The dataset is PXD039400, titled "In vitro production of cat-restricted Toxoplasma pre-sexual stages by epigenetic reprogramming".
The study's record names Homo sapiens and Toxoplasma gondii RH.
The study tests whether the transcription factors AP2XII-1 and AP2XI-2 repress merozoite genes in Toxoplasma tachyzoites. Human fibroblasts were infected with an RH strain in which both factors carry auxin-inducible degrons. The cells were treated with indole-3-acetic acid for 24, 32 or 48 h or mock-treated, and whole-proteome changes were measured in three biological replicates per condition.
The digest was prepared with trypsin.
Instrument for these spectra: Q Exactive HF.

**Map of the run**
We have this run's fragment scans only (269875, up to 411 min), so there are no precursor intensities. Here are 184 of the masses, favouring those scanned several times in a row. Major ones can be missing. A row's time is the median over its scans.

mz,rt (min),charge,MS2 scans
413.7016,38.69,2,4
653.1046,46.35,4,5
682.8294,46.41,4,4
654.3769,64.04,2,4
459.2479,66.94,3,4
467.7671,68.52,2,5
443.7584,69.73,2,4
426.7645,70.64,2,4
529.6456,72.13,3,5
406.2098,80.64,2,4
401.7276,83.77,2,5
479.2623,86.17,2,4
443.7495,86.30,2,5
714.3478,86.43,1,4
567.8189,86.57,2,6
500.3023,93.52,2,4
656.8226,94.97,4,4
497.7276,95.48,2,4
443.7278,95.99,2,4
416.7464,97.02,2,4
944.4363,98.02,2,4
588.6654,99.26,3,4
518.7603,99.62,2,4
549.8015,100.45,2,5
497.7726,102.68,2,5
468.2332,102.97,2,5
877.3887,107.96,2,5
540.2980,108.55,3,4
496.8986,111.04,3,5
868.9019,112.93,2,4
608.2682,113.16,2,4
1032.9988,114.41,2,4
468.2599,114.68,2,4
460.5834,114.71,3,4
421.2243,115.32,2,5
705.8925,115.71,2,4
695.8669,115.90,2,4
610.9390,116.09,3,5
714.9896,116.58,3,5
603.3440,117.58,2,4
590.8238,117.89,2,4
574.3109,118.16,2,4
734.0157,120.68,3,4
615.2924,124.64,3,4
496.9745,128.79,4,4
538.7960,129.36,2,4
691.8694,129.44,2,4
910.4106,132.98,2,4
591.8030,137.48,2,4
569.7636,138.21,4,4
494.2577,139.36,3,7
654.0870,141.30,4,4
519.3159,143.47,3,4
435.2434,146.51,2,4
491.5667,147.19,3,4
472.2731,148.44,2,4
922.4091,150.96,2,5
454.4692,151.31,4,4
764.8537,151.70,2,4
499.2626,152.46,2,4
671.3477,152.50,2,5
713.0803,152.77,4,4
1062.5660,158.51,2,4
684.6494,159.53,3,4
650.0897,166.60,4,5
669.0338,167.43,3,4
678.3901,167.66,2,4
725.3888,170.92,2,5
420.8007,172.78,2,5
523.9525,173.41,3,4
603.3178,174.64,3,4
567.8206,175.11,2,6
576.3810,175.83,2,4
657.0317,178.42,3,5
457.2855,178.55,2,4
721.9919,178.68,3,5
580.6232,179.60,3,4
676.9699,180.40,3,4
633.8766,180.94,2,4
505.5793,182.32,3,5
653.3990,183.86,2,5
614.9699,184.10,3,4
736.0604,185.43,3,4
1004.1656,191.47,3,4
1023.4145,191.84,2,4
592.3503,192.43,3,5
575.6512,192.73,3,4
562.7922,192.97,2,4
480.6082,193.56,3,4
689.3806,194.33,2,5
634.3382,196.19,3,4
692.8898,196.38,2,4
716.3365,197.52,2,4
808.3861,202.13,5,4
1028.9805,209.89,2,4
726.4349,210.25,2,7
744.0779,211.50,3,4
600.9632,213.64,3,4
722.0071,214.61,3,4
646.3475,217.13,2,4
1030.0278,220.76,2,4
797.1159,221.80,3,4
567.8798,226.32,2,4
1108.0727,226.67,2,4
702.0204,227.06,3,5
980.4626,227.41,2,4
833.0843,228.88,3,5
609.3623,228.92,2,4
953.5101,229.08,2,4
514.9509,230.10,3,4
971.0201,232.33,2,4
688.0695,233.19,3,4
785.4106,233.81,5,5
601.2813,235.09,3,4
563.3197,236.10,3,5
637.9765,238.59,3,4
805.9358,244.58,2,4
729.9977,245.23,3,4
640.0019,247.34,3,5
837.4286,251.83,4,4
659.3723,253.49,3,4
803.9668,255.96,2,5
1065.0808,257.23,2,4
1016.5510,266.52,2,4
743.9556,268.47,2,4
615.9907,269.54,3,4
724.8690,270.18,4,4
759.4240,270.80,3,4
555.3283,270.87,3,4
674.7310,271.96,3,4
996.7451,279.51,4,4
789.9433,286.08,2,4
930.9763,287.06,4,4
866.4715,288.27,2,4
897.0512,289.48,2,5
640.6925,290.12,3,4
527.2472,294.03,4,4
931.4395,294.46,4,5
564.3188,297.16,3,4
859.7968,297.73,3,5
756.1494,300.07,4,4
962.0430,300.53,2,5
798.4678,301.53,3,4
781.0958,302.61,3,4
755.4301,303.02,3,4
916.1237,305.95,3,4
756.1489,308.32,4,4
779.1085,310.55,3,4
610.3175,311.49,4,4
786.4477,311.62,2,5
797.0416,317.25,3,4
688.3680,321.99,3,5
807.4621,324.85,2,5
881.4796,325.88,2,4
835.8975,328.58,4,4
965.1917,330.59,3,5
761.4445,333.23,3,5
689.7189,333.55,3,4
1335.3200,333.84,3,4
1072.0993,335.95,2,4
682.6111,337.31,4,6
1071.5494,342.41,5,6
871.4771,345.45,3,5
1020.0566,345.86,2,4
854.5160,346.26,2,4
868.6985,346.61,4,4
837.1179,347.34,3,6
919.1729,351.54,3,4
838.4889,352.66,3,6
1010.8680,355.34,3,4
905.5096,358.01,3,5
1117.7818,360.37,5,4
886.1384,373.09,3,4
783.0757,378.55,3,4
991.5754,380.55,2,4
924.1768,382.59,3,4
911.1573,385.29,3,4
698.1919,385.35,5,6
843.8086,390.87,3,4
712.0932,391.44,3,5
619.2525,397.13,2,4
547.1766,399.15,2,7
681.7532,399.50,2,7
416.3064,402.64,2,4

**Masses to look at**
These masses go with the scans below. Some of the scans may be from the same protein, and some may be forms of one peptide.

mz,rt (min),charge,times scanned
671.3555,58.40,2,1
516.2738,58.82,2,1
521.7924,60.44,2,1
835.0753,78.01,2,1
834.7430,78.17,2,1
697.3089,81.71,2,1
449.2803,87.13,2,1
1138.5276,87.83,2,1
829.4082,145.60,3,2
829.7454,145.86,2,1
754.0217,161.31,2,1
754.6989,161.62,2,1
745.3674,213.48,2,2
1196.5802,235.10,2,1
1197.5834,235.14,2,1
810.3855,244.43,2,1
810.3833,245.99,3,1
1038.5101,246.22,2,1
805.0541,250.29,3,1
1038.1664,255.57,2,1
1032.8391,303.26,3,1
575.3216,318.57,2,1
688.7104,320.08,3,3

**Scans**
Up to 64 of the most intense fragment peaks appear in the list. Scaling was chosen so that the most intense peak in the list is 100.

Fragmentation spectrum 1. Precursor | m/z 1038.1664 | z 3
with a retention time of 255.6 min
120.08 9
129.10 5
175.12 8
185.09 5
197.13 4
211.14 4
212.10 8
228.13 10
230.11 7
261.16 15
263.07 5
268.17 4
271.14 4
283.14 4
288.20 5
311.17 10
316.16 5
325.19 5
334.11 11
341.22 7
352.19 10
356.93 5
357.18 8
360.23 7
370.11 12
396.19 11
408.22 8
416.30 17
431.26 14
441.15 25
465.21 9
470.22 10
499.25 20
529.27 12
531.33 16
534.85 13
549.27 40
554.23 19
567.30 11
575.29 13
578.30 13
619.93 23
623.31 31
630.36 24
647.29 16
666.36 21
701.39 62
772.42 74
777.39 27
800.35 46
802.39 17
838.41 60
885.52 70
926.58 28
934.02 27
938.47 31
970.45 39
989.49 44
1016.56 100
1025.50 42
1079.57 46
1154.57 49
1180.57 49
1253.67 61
Match: EGLNQVQQQTDQFFSM(ox)QAMLAAAQAVNK
Match confidence: strong, 90%
Interpreted peaks: y2 (261.16), y3 (360.23), y4 (431.26), y6 (630.36), y7 (701.39), y8 (772.42), y9 (885.52), y10 (1016.56), b9 (1025.50), y1-H2O (129.10), b4-H2O (396.19), b6-H2O (623.31), AAQ internal (271.14), Imm-F (120.08)

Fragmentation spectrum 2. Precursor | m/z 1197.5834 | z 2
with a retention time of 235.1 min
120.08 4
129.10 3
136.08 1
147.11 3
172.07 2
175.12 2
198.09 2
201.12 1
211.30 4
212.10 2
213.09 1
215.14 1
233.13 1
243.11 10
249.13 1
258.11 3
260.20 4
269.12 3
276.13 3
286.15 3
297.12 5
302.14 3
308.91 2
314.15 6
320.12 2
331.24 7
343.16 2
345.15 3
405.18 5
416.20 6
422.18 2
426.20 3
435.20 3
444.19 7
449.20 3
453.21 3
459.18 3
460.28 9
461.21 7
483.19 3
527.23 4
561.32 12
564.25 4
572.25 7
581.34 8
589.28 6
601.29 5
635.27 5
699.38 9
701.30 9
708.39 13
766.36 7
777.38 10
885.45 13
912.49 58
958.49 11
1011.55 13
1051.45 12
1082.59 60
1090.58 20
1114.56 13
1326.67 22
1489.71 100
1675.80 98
Match: GNAAFQEGKYEDAVGFFTEAIK selected as M+2
Match confidence: very strong, 99%
Interpreted peaks: y1 (147.11), y2 (260.20), y3 (331.24), y4 (460.28), y5 (561.32), y6 (708.39), y8 (912.49), y9 (1011.55), y10 (1082.59), y12 (1326.67), y13 (1489.71), b2 (172.07), b3 (243.11), b4 (314.15), b5 (461.21), b6 (589.28), y1-H2O (129.10), b4-NH3 (297.12), b5-NH3 (444.19), b6-NH3 (572.25), b7-NH3 (701.30), a4 (286.15), FT internal (249.13), QE internal (258.11), FQ internal (276.13), TEA internal (302.14), FQE internal (405.18), FTEA internal (449.20), Imm-F (120.08), Imm-Y (136.08)

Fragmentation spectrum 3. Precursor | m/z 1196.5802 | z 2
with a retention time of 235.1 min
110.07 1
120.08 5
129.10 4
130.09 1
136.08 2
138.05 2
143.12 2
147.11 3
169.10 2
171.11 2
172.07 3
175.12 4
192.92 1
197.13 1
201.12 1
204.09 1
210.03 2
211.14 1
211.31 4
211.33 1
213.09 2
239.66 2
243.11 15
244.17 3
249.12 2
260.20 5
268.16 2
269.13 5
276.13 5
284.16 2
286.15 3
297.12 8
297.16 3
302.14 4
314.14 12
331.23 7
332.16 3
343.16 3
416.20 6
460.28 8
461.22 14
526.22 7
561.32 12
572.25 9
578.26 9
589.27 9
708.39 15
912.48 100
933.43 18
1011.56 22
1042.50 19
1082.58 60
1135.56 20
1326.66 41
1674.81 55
Match: GNAAFQEGKYEDAVGFFTEAIK
Match confidence: very strong, 99%
Interpreted peaks: y1 (147.11), y2 (260.20), y3 (331.23), y4 (460.28), y5 (561.32), y6 (708.39), y8 (912.48), y9 (1011.56), y10 (1082.58), y12 (1326.66), b2 (172.07), b3 (243.11), b4 (314.14), b5 (461.22), b6 (589.27), y1-H2O (129.10), y1-NH3 (130.09), b4-NH3 (297.12), b6-NH3 (572.25), AV-CO internal (143.12), AV internal (171.11), FT internal (249.12), FQ internal (276.13), TEA internal (302.14), Imm-F (120.08), Imm-Y (136.08)

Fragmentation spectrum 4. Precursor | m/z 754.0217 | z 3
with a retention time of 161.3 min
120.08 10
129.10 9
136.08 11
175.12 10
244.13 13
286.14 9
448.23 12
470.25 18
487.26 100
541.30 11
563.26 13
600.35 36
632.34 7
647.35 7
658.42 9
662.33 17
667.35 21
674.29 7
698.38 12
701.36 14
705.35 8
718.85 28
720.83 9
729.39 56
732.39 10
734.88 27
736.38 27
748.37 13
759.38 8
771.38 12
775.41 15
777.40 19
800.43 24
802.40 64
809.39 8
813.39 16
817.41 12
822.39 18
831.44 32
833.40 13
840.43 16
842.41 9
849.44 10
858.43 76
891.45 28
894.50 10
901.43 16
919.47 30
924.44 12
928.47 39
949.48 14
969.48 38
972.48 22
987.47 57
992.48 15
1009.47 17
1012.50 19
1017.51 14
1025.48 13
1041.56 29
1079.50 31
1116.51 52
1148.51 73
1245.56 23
Match: EGVIAAMGGDLEEEEELPQSR selected as M+1
Match confidence: very strong, 99%
Interpreted peaks: y1 (175.12), y4 (487.26), y4++ (244.13), y5 (600.35), y6 (729.39), y7 (858.43), y8 (987.47), y9 (1116.51), y10 (1245.56), b3 (286.14), b6 (541.30), y4-NH3 (470.25), y7-H2O (840.43), y8-H2O (969.48)

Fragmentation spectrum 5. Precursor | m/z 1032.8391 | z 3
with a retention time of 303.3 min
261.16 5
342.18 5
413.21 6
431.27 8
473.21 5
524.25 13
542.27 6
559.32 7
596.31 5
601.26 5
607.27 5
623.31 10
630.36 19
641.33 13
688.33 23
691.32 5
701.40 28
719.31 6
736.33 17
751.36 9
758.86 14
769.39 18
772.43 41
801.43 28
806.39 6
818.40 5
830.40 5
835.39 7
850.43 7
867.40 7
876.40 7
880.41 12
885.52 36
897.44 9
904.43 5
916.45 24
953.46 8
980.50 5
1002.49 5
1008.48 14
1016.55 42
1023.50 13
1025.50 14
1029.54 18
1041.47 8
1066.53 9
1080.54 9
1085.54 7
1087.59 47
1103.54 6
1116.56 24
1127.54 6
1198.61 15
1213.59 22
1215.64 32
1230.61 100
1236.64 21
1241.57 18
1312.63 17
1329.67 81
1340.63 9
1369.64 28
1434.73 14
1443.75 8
Compared with scan 1, this peptide measures about 15.98 Da lighter. Recurring here: scan 1's b9, y2, y4, y6, y7, y8, y9 and y10.
Match: EGLNQVQQQTDQFFSMQAMLAAAQAVNK
Match confidence: very strong, 99%
Interpreted peaks: y2 (261.16), y4 (431.27), y5 (559.32), y6 (630.36), y7 (701.40), y8 (772.43), y9 (885.52), y10 (1016.55), y11 (1087.59), y12 (1215.64), b6 (641.33), b7 (769.39), b8 (897.44), b9 (1025.50), b11 (1241.57), b12 (1369.64), y12-NH3 (1198.61), y13-NH3 (1329.67), b5-H2O (524.25), b6-H2O (623.31), b7-H2O (751.36), b8-NH3 (880.41), b9-NH3 (1008.48), NQV internal (342.18)
Probably mixed in: DFVM(ox)NLVNSLDIGNDNIR [z=2] - y6 (688.33), b6 (736.33), y7 (801.43), y8 (916.45), y9 (1029.54), y10 (1116.56), y11 (1230.61)

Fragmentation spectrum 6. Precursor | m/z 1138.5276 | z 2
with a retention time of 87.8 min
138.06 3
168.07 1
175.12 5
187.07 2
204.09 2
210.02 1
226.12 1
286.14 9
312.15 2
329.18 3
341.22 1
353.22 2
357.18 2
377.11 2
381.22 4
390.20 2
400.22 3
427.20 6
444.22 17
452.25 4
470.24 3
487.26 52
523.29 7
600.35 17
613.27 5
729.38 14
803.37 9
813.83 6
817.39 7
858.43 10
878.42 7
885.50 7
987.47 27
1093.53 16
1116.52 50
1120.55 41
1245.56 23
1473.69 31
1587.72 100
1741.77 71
Match: EGVIAAM(ox)GGDLEEEEELPQSR selected as M+1
Match confidence: very strong, 99%
Interpreted peaks: y1 (175.12), y4 (487.26), y5 (600.35), y6 (729.38), y7 (858.43), y8 (987.47), y9 (1116.52), y10 (1245.56), y14 (1587.72), b2 (187.07), b3 (286.14), b4-H2O (381.22), b5-H2O (452.25), b6-H2O (523.29), PQ internal (226.12), GVIA internal (341.22), M(ox)GGD internal (377.11)

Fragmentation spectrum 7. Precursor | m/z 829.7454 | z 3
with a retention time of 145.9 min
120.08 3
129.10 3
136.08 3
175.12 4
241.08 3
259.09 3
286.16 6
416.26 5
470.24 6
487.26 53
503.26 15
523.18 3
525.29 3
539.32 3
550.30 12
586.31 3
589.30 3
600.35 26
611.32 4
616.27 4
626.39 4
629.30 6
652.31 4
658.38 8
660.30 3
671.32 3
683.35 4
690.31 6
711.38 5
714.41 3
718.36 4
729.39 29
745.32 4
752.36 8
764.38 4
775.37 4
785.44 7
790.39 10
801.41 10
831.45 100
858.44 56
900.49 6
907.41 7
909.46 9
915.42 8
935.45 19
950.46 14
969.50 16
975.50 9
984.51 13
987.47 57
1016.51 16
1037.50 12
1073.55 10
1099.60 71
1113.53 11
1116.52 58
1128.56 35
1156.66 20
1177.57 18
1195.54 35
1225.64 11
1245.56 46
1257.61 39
Match: VKEGVIAAMGGDLEEEEELPQSR selected as M+1
Match confidence: strong, 90%
Interpreted peaks: y1 (175.12), y4 (487.26), y5 (600.35), y6 (729.39), y7 (858.44), y8 (987.47), y9 (1116.52), y10 (1245.56), b6 (626.39), b12 (1128.56), y4-NH3 (470.24), y6-H2O (711.38), y11-NH3++ (671.32)

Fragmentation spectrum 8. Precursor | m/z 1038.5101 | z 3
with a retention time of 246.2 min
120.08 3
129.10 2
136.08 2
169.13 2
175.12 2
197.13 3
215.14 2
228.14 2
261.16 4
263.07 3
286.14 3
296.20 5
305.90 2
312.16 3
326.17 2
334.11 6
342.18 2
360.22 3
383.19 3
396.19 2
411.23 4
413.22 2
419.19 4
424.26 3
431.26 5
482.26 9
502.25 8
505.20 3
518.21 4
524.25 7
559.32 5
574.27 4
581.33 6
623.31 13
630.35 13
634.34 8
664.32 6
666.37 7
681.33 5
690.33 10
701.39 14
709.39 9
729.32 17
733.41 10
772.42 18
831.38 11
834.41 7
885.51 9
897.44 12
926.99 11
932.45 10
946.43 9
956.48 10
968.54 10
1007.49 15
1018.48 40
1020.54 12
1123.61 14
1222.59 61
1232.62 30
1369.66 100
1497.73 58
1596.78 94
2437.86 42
Match: EGLNQVQQQTDQFFSMQAM(ox)LAAAQAVNK selected as M+1
Match confidence: weak, 55%
Next best: EGLNQVQQQTDQFFSM(ox)QAMLAAAQAVNK selected as M+1 - very weak, 35%
Too few site-determining ions to place the modification firmly.
Interpreted peaks for the leading candidate: y2 (261.16), y3 (360.22), y4 (431.26), y5 (559.32), y6 (630.35), y7 (701.39), y8 (772.42), y9 (885.51), y15 (1596.78), b8 (897.44), b12 (1369.66), y1-H2O (129.10), y10-CH4SO (968.54), b4-H2O (396.19), b5-H2O (524.25), b6-H2O (623.31), b9-H2O (1007.49), GLNQ internal (413.22), Imm-F (120.08)

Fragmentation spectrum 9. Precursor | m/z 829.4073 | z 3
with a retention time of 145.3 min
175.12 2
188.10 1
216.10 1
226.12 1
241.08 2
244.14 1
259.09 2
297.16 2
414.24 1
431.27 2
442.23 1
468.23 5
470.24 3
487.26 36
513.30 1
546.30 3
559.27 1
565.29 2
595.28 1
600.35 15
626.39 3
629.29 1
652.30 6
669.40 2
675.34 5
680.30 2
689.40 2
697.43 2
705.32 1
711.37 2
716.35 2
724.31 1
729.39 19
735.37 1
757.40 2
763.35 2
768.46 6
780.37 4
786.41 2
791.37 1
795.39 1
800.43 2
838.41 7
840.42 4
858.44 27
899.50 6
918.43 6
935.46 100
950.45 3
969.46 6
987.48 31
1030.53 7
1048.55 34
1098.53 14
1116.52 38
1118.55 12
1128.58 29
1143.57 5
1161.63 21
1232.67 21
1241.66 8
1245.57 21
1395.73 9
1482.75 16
Match: VKEGVIAAMGGDLEEEEELPQSR
Match confidence: very strong, 99%
Interpreted peaks: y1 (175.12), y4 (487.26), y4++ (244.14), y5 (600.35), y6 (729.39), y7 (858.44), y8 (987.48), y9 (1116.52), y10 (1245.57), b4 (414.24), b5 (513.30), b6 (626.39), b7 (697.43), b8 (768.46), b9 (899.50), b12 (1128.58), b13 (1241.66), y4-NH3 (470.24), y6-H2O (711.37), y7-H2O (840.42), y8-H2O (969.46), y9-H2O (1098.53), PQ internal (226.12), EE-H2O internal (241.08), EE internal (259.09)
Probably mixed in: NTVDGDLC(cam)ESYALLPYEDQKR [z=3] - b2 (216.10), y3 (431.27), y5 (675.34), y6 (838.41), y7 (935.46), y8 (1048.55), y9 (1161.63), y10 (1232.67), y11 (1395.73)

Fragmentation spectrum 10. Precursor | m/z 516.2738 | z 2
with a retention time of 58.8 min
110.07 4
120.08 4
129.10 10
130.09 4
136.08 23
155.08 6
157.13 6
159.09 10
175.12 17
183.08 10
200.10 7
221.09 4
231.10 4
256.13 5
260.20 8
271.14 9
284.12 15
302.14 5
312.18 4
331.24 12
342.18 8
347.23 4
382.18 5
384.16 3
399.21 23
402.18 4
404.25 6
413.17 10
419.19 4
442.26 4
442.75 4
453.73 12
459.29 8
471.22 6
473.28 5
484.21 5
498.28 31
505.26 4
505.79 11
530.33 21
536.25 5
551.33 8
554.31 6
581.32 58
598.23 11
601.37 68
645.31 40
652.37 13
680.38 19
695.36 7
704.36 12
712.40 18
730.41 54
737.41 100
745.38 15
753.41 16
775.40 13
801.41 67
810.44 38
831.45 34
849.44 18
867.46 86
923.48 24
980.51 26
Match: (ac)-SATEAAQALK
Match confidence: very strong, 99%
Interpreted peaks: y2 (260.20), y3 (331.24), y4 (459.29), y5 (530.33), y6 (601.37), y7 (730.41), y8 (831.45), b3 (302.14), y1-H2O (129.10), y1-NH3 (130.09), y4-NH3 (442.26), y7-H2O (712.40), y9-H2O++ (442.75), b2-H2O (183.08), b3-H2O (284.12), b4-H2O (413.17), b5-H2O (484.21), AAQ internal (271.14), AAQA internal (342.18)

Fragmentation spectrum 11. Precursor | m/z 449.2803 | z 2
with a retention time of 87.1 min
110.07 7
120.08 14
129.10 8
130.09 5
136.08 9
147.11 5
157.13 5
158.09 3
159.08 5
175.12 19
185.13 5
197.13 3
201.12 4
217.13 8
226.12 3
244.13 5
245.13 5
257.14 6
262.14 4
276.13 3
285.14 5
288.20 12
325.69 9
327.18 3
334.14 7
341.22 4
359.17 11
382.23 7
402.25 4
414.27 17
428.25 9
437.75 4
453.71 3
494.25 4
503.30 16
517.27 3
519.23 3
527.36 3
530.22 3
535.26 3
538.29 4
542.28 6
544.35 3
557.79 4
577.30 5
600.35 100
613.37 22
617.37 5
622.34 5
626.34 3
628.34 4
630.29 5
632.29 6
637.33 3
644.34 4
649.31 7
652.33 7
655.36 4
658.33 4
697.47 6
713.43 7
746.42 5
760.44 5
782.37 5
Match: ALIPTLNR
Match confidence: strong, 85%
Next best: anything else - very weak, 15%
Interpreted peaks: y1 (175.12), y3 (402.25), y4 (503.30), y5 (600.35), y6 (713.43), b2 (185.13), y1-NH3 (158.09), a2 (157.13)

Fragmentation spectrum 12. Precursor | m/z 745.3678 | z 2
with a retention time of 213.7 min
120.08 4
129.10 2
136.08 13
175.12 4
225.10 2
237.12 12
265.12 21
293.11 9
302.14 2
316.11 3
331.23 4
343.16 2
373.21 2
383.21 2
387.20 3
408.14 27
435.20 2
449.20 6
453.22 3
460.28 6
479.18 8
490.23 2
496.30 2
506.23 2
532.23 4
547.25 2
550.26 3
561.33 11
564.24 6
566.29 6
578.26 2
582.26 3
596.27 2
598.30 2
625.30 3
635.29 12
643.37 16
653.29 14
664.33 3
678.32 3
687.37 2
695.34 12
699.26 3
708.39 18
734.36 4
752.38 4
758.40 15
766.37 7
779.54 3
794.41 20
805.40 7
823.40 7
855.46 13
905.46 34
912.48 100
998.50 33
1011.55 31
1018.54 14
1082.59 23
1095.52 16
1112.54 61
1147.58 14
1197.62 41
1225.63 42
Compared with scan 3, this peptide measures about 902.42 Da lighter. The peaks in common include that scan's y3, y4, y5, y6, y8, y9 and y10.
Match: YEDAVGFFTEAIK
Match confidence: very strong, 99%
Interpreted peaks: y3 (331.23), y4 (460.28), y5 (561.33), y6 (708.39), y7 (855.46), y8 (912.48), y9 (1011.55), y10 (1082.59), y11 (1197.62), b2 (293.11), b3 (408.14), b4 (479.18), y1-H2O (129.10), a2 (265.12), TEA internal (302.14), EDA internal (316.11), DAVG internal (343.16), FTEA internal (449.20), Imm-F (120.08), Imm-Y (136.08)

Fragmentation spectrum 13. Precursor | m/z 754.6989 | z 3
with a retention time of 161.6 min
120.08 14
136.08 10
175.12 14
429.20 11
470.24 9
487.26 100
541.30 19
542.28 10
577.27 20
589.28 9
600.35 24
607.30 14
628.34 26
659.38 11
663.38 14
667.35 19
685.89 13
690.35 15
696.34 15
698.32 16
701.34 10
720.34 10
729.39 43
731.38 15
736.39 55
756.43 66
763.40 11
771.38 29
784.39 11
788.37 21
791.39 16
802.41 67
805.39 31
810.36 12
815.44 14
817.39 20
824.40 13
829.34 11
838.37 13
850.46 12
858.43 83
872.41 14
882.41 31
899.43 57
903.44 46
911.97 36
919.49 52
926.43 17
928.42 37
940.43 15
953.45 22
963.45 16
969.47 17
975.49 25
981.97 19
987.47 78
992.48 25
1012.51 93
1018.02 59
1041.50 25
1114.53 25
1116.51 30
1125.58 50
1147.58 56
Match: EGVIAAMGGDLEEEEELPQSR selected as M+3
Match confidence: strong, 90%
Interpreted peaks: y1 (175.12), y4 (487.26), y5 (600.35), y6 (729.39), y7 (858.43), y8 (987.47), y9 (1116.51), b6 (541.30), y4-NH3 (470.24), y8-H2O (969.47)

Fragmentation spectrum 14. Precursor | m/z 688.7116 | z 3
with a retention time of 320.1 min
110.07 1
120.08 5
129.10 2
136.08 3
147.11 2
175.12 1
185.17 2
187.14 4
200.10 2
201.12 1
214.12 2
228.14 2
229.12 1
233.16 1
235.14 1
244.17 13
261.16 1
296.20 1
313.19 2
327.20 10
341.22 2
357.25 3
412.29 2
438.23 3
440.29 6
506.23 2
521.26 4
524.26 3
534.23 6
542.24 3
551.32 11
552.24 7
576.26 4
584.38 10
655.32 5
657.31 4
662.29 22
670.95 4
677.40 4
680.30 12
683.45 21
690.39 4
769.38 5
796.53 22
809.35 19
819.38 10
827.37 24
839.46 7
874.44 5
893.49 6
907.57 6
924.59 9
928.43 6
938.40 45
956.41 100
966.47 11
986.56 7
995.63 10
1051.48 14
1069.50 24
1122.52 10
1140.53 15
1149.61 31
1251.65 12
Match: EGDLHQFEIAQLVNLLPK
Match confidence: very strong, 99%
Interpreted peaks: y1 (147.11), y2 (244.17), y3 (357.25), y5 (584.38), y6 (683.45), y7 (796.53), y8 (924.59), y9 (995.63), b5 (552.24), b6 (680.30), b7 (827.37), b8 (956.41), b9 (1069.50), b10 (1140.53), y1-H2O (129.10), y8-NH3 (907.57), b5-H2O (534.23), b6-H2O (662.29), b7-H2O (809.35), b8-H2O (938.40), b9-H2O (1051.48), b10-H2O (1122.52), AQ internal (200.10), DL-CO internal (201.12), VN internal (214.12), NL internal (228.14), DL internal (229.12), IAQ internal (313.19), LVN internal (327.20), QLV internal (341.22), LVNL internal (440.29), HQFE internal (542.24), Imm-H (110.07), Imm-F (120.08)

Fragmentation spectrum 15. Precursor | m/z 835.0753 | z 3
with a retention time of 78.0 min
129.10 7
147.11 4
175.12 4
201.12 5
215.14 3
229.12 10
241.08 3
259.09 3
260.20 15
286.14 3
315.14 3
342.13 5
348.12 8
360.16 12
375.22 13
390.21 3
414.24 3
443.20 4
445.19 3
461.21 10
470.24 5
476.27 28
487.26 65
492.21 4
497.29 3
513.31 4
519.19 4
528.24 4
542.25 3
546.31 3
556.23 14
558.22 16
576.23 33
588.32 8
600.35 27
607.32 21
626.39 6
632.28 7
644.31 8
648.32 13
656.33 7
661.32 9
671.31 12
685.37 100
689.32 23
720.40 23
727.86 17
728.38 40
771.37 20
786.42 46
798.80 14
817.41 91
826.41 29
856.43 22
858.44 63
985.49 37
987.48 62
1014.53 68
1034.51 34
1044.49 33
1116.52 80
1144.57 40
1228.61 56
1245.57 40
Match: VKEGVIAAM(ox)GGDLEEEEELPQSR selected as M+1
Match confidence: very strong, 99%
Interpreted peaks: y1 (175.12), y3 (390.21), y4 (487.26), y5 (600.35), y7 (858.44), y8 (987.48), y9 (1116.52), y10 (1245.57), b4 (414.24), b5 (513.31), b6 (626.39), b12 (1144.57), y4-NH3 (470.24), EGV internal (286.14)

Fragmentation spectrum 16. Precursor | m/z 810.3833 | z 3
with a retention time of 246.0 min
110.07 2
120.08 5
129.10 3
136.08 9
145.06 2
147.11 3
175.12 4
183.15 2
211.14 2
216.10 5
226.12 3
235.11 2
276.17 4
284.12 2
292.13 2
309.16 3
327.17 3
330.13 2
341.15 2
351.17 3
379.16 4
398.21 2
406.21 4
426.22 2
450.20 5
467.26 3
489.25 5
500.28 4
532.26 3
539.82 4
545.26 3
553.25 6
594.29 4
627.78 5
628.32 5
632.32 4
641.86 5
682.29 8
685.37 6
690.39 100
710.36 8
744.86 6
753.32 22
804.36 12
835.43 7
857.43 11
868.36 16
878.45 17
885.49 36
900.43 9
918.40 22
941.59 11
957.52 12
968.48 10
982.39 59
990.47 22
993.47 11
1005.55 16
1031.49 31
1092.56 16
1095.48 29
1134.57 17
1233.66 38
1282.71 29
Match: SGAYASLNKLEEALNDAEM(ox)C(cam)VK
Match confidence: very strong, 99%
Interpreted peaks: y1 (147.11), y3 (406.21), y4 (553.25), y5 (682.29), y6 (753.32), y7 (868.36), y8 (982.39), y9 (1095.48), y17++ (990.47), b2 (145.06), b3 (216.10), b4 (379.16), b5 (450.20), b10 (1005.55), b11 (1134.57), b12++ (632.32), y1-H2O (129.10), y4-CH4SO (489.25), y8-CH4SO (918.40), a4 (351.17), GAY internal (292.13), EEA internal (330.13), Imm-Y (136.08)

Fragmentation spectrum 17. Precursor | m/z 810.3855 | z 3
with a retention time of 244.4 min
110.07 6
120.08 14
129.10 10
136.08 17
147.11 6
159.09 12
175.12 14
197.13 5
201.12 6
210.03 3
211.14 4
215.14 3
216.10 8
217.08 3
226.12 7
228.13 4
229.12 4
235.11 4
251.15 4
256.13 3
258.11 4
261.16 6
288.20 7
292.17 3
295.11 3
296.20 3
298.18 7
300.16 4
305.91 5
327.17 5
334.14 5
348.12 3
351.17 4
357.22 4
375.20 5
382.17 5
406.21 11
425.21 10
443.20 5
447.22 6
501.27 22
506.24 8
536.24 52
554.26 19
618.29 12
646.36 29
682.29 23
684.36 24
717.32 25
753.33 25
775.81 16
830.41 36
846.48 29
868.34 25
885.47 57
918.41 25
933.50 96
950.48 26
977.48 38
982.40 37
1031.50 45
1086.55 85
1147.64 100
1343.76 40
The same precursor as scan 16, but 2 min earlier. Recurring here: that scan's b3, y1, y3, y5, y6 and y8.
Match: SGAYASLNKLEEALNDAEM(ox)C(cam)VK
Match confidence: strong, 90%
Interpreted peaks: y1 (147.11), y3 (406.21), y5 (682.29), y6 (753.33), y8 (982.40), b3 (216.10), y1-H2O (129.10), Imm-Y (136.08)

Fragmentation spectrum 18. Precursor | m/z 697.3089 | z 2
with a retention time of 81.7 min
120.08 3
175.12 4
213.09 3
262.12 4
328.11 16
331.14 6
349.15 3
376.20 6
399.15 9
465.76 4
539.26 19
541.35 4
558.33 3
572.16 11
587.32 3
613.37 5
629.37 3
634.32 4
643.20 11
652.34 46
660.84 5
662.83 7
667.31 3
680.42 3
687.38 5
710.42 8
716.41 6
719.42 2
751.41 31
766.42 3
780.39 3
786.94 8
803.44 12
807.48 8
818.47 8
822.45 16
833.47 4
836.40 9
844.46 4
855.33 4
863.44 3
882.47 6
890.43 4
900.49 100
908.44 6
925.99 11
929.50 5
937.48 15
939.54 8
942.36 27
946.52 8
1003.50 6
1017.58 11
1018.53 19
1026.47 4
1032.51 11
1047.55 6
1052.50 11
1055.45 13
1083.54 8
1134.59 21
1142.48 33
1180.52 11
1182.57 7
Match: C(pyrocam)TPDDAVLYSNR
Match confidence: moderate, 70%
Next best: anything else - very weak, 30%
Interpreted peaks: y1 (175.12), y3 (376.20), y4 (539.26), y5 (652.34), y6 (751.41), y7 (822.45), y8 (937.48), y9 (1052.50), b5 (572.16), b6 (643.20), y5-H2O (634.32), PDD internal (328.11), PDDA internal (399.15)

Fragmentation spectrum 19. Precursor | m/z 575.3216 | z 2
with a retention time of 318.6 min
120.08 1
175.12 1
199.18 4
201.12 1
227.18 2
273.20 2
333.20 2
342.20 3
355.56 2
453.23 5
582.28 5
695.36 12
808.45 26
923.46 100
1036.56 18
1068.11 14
Match: ILDLLEMFR
Match confidence: very strong, 99%
Interpreted peaks: y1 (175.12), y3 (453.23), y4 (582.28), y5 (695.36), y6 (808.45), y7 (923.46), y8 (1036.56), b2 (227.18), b3 (342.20), a2 (199.18), Imm-F (120.08)

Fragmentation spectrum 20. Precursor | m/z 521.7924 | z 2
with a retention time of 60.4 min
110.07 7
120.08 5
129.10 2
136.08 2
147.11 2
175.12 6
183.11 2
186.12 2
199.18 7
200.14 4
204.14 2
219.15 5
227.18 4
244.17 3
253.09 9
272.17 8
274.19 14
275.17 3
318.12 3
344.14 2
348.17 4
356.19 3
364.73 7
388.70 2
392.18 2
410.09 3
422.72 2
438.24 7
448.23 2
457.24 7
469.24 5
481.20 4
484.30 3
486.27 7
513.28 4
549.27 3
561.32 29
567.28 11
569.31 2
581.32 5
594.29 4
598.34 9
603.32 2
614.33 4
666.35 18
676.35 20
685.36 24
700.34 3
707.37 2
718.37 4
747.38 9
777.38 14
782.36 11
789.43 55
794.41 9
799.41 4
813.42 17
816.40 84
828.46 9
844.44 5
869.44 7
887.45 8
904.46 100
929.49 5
Match: LIMAQPDVR
Match confidence: very strong, 99%
Interpreted peaks: y1 (175.12), y2 (274.19), y4 (486.27), y5 (614.33), y6 (685.36), y7 (816.40), y8 (929.49), b2 (227.18), y4-NH3 (469.24), a2 (199.18), parent-NH3++ (513.28)

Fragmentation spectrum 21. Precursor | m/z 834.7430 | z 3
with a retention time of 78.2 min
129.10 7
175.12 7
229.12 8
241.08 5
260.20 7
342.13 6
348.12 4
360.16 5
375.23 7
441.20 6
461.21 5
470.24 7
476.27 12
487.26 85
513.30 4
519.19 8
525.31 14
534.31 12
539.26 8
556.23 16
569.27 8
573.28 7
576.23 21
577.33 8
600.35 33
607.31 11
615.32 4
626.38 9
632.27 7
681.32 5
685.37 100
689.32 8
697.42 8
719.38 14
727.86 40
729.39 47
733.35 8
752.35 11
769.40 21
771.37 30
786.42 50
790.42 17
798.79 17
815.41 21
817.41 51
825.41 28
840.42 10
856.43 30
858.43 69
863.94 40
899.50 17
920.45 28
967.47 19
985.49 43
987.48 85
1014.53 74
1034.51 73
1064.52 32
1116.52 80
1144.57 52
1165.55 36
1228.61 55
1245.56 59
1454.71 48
Compared with scan 9, the neutral mass is about 16.01 Da heavier. Shared peaks include scan 9's y1, y4, y5, y6, y7, y8, y9 and y10. Moved by the same mass: that scan's b12 to 1144.57.
Match: VKEGVIAAM(ox)GGDLEEEEELPQSR
Match confidence: very strong, 99%
Interpreted peaks: y1 (175.12), y4 (487.26), y5 (600.35), y6 (729.39), y7 (858.43), y8 (987.48), y9 (1116.52), y10 (1245.56), b5 (513.30), b6 (626.38), b7 (697.42), b12 (1144.57), y4-NH3 (470.24), y7-H2O (840.42)

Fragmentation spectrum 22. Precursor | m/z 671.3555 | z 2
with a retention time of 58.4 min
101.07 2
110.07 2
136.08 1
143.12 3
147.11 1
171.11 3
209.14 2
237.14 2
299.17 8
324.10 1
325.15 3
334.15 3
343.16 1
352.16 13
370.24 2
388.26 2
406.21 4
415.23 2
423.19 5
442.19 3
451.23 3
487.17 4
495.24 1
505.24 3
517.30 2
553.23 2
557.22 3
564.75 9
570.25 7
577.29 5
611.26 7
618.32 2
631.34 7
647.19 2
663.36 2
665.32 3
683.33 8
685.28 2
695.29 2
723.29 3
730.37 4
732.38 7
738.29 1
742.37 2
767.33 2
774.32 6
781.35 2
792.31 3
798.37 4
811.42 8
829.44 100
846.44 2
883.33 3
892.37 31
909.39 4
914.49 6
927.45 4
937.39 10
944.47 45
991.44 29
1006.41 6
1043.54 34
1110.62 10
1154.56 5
Match: GLQVDPTNEQLK
Match confidence: very strong, 99%
Interpreted peaks: y1 (147.11), y3 (388.26), y4 (517.30), y5 (631.34), y6 (732.38), y7 (829.44), y7++ (415.23), y8 (944.47), y9 (1043.54), b2 (171.11), b3 (299.17), y3-H2O (370.24), y8-NH3 (927.45), y10-H2O++ (577.29), a2 (143.12), QVD internal (343.16), PTNE internal (442.19), PTNEQ internal (570.25), Imm-Q (101.07)
Probably mixed in: DVHVC(cam)YYC(cam)VK [z=2] - b3 (352.16), y3 (406.21), b4 (451.23), b5 (611.26), b6 (774.32), y6 (892.37), b7 (937.39), y7 (991.44)

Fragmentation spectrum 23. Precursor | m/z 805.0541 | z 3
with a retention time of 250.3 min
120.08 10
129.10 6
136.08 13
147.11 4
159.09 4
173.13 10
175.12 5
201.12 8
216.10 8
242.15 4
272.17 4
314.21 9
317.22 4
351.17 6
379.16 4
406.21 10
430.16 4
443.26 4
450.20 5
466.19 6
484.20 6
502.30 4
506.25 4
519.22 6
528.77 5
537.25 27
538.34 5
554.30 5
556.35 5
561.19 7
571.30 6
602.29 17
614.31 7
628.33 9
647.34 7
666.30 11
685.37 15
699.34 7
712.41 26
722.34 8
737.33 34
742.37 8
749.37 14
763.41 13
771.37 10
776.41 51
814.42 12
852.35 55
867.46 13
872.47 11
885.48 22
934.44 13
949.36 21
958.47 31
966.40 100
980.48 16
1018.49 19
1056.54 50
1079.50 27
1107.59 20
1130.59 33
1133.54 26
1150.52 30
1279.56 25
Against scan 16, this peptide measures about 15.99 Da lighter. Shared peaks include scan 16's b3, b4, b5, y1 and y3. Shifted by that mass: that scan's y4 to 537.25, y5 to 666.30, y6 to 737.33, y7 to 852.35, y8 to 966.40.
Match: SGAYASLNKLEEALNDAEMC(cam)VK
Match confidence: very strong, 99%
Interpreted peaks: y1 (147.11), y3 (406.21), y4 (537.25), y5 (666.30), y6 (737.33), y7 (852.35), y8 (966.40), y9 (1079.50), y10 (1150.52), y11 (1279.56), b3 (216.10), b4 (379.16), b5 (450.20), y1-H2O (129.10), y8-NH3 (949.36), b6-H2O (519.22), a4 (351.17), SLNK internal (443.26), Imm-Y (136.08)

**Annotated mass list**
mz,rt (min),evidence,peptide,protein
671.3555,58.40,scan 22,GLQVDPTNEQLK,Hsp70-Hsp90 organising protein (V4Z8C9)
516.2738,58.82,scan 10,(ac)-SATEAAQALK,Hsp70-Hsp90 organising protein (V4Z8C9)
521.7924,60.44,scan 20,LIMAQPDVR,Hsp70-Hsp90 organising protein (V4Z8C9)
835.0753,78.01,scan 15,VKEGVIAAM(ox)GGDLEEEEELPQSR selected as M+1,Hsp70-Hsp90 organising protein (V4Z8C9)
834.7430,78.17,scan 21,VKEGVIAAM(ox)GGDLEEEEELPQSR,Hsp70-Hsp90 organising protein (V4Z8C9)
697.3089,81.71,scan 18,C(pyrocam)TPDDAVLYSNR (uncertain),"Hsp70-Hsp90 organising protein (V4Z8C9), if the peptide is right"
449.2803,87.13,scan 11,ALIPTLNR,DNA-directed RNA polymerase II RPB4 (A0A125YT17)
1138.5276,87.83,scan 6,EGVIAAM(ox)GGDLEEEEELPQSR selected as M+1,Hsp70-Hsp90 organising protein (V4Z8C9)
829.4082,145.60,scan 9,VKEGVIAAMGGDLEEEEELPQSR,Hsp70-Hsp90 organising protein (V4Z8C9)
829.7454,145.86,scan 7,VKEGVIAAMGGDLEEEEELPQSR selected as M+1,Hsp70-Hsp90 organising protein (V4Z8C9)
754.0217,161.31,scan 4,EGVIAAMGGDLEEEEELPQSR selected as M+1,Hsp70-Hsp90 organising protein (V4Z8C9)
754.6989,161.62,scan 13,EGVIAAMGGDLEEEEELPQSR selected as M+3,Hsp70-Hsp90 organising protein (V4Z8C9)
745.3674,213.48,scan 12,YEDAVGFFTEAIK,Hsp70-Hsp90 organising protein (V4Z8C9)
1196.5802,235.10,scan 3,GNAAFQEGKYEDAVGFFTEAIK,Hsp70-Hsp90 organising protein (V4Z8C9)
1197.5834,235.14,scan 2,GNAAFQEGKYEDAVGFFTEAIK selected as M+2,Hsp70-Hsp90 organising protein (V4Z8C9)
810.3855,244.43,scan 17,SGAYASLNKLEEALNDAEM(ox)C(cam)VK,Hsp70-Hsp90 organising protein (V4Z8C9)
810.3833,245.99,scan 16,SGAYASLNKLEEALNDAEM(ox)C(cam)VK,Hsp70-Hsp90 organising protein (V4Z8C9)
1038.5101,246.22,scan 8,EGLNQVQQQTDQFFSMQAM(ox)LAAAQAVNK selected as M+1 (site uncertain),Hsp70-Hsp90 organising protein (V4Z8C9)
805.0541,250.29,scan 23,SGAYASLNKLEEALNDAEMC(cam)VK,Hsp70-Hsp90 organising protein (V4Z8C9)
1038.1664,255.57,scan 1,EGLNQVQQQTDQFFSM(ox)QAMLAAAQAVNK,Hsp70-Hsp90 organising protein (V4Z8C9)
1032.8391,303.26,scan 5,EGLNQVQQQTDQFFSMQAMLAAAQAVNK,Hsp70-Hsp90 organising protein (V4Z8C9)
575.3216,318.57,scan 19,ILDLLEMFR,DNA-directed RNA polymerase II RPB4 (A0A125YT17)
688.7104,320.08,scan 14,EGDLHQFEIAQLVNLLPK,DNA-directed RNA polymerase II RPB4 (A0A125YT17)

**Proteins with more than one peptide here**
- Scans 1, 2, 3, 4, 5, 6, 7, 8, 9, 10, 12, 13, 15, 16, 17, 20, 21, 22 and 23: 9 peptides of Hsp70-Hsp90 organising protein (BN1205_055940, V4Z8C9, Toxoplasma gondii). These scans cover residues 2-11, 14-35, 48-69, 101-140 and 174-205 of its 565 residues. Scan 18 may belong here too.
- Scans 11, 14 and 19: 3 peptides of DNA-directed RNA polymerase II RPB4 (BN1205_024190, A0A125YT17, Toxoplasma gondii). These scans cover residues 78-95, 102-109 and 118-126 of its 130 residues.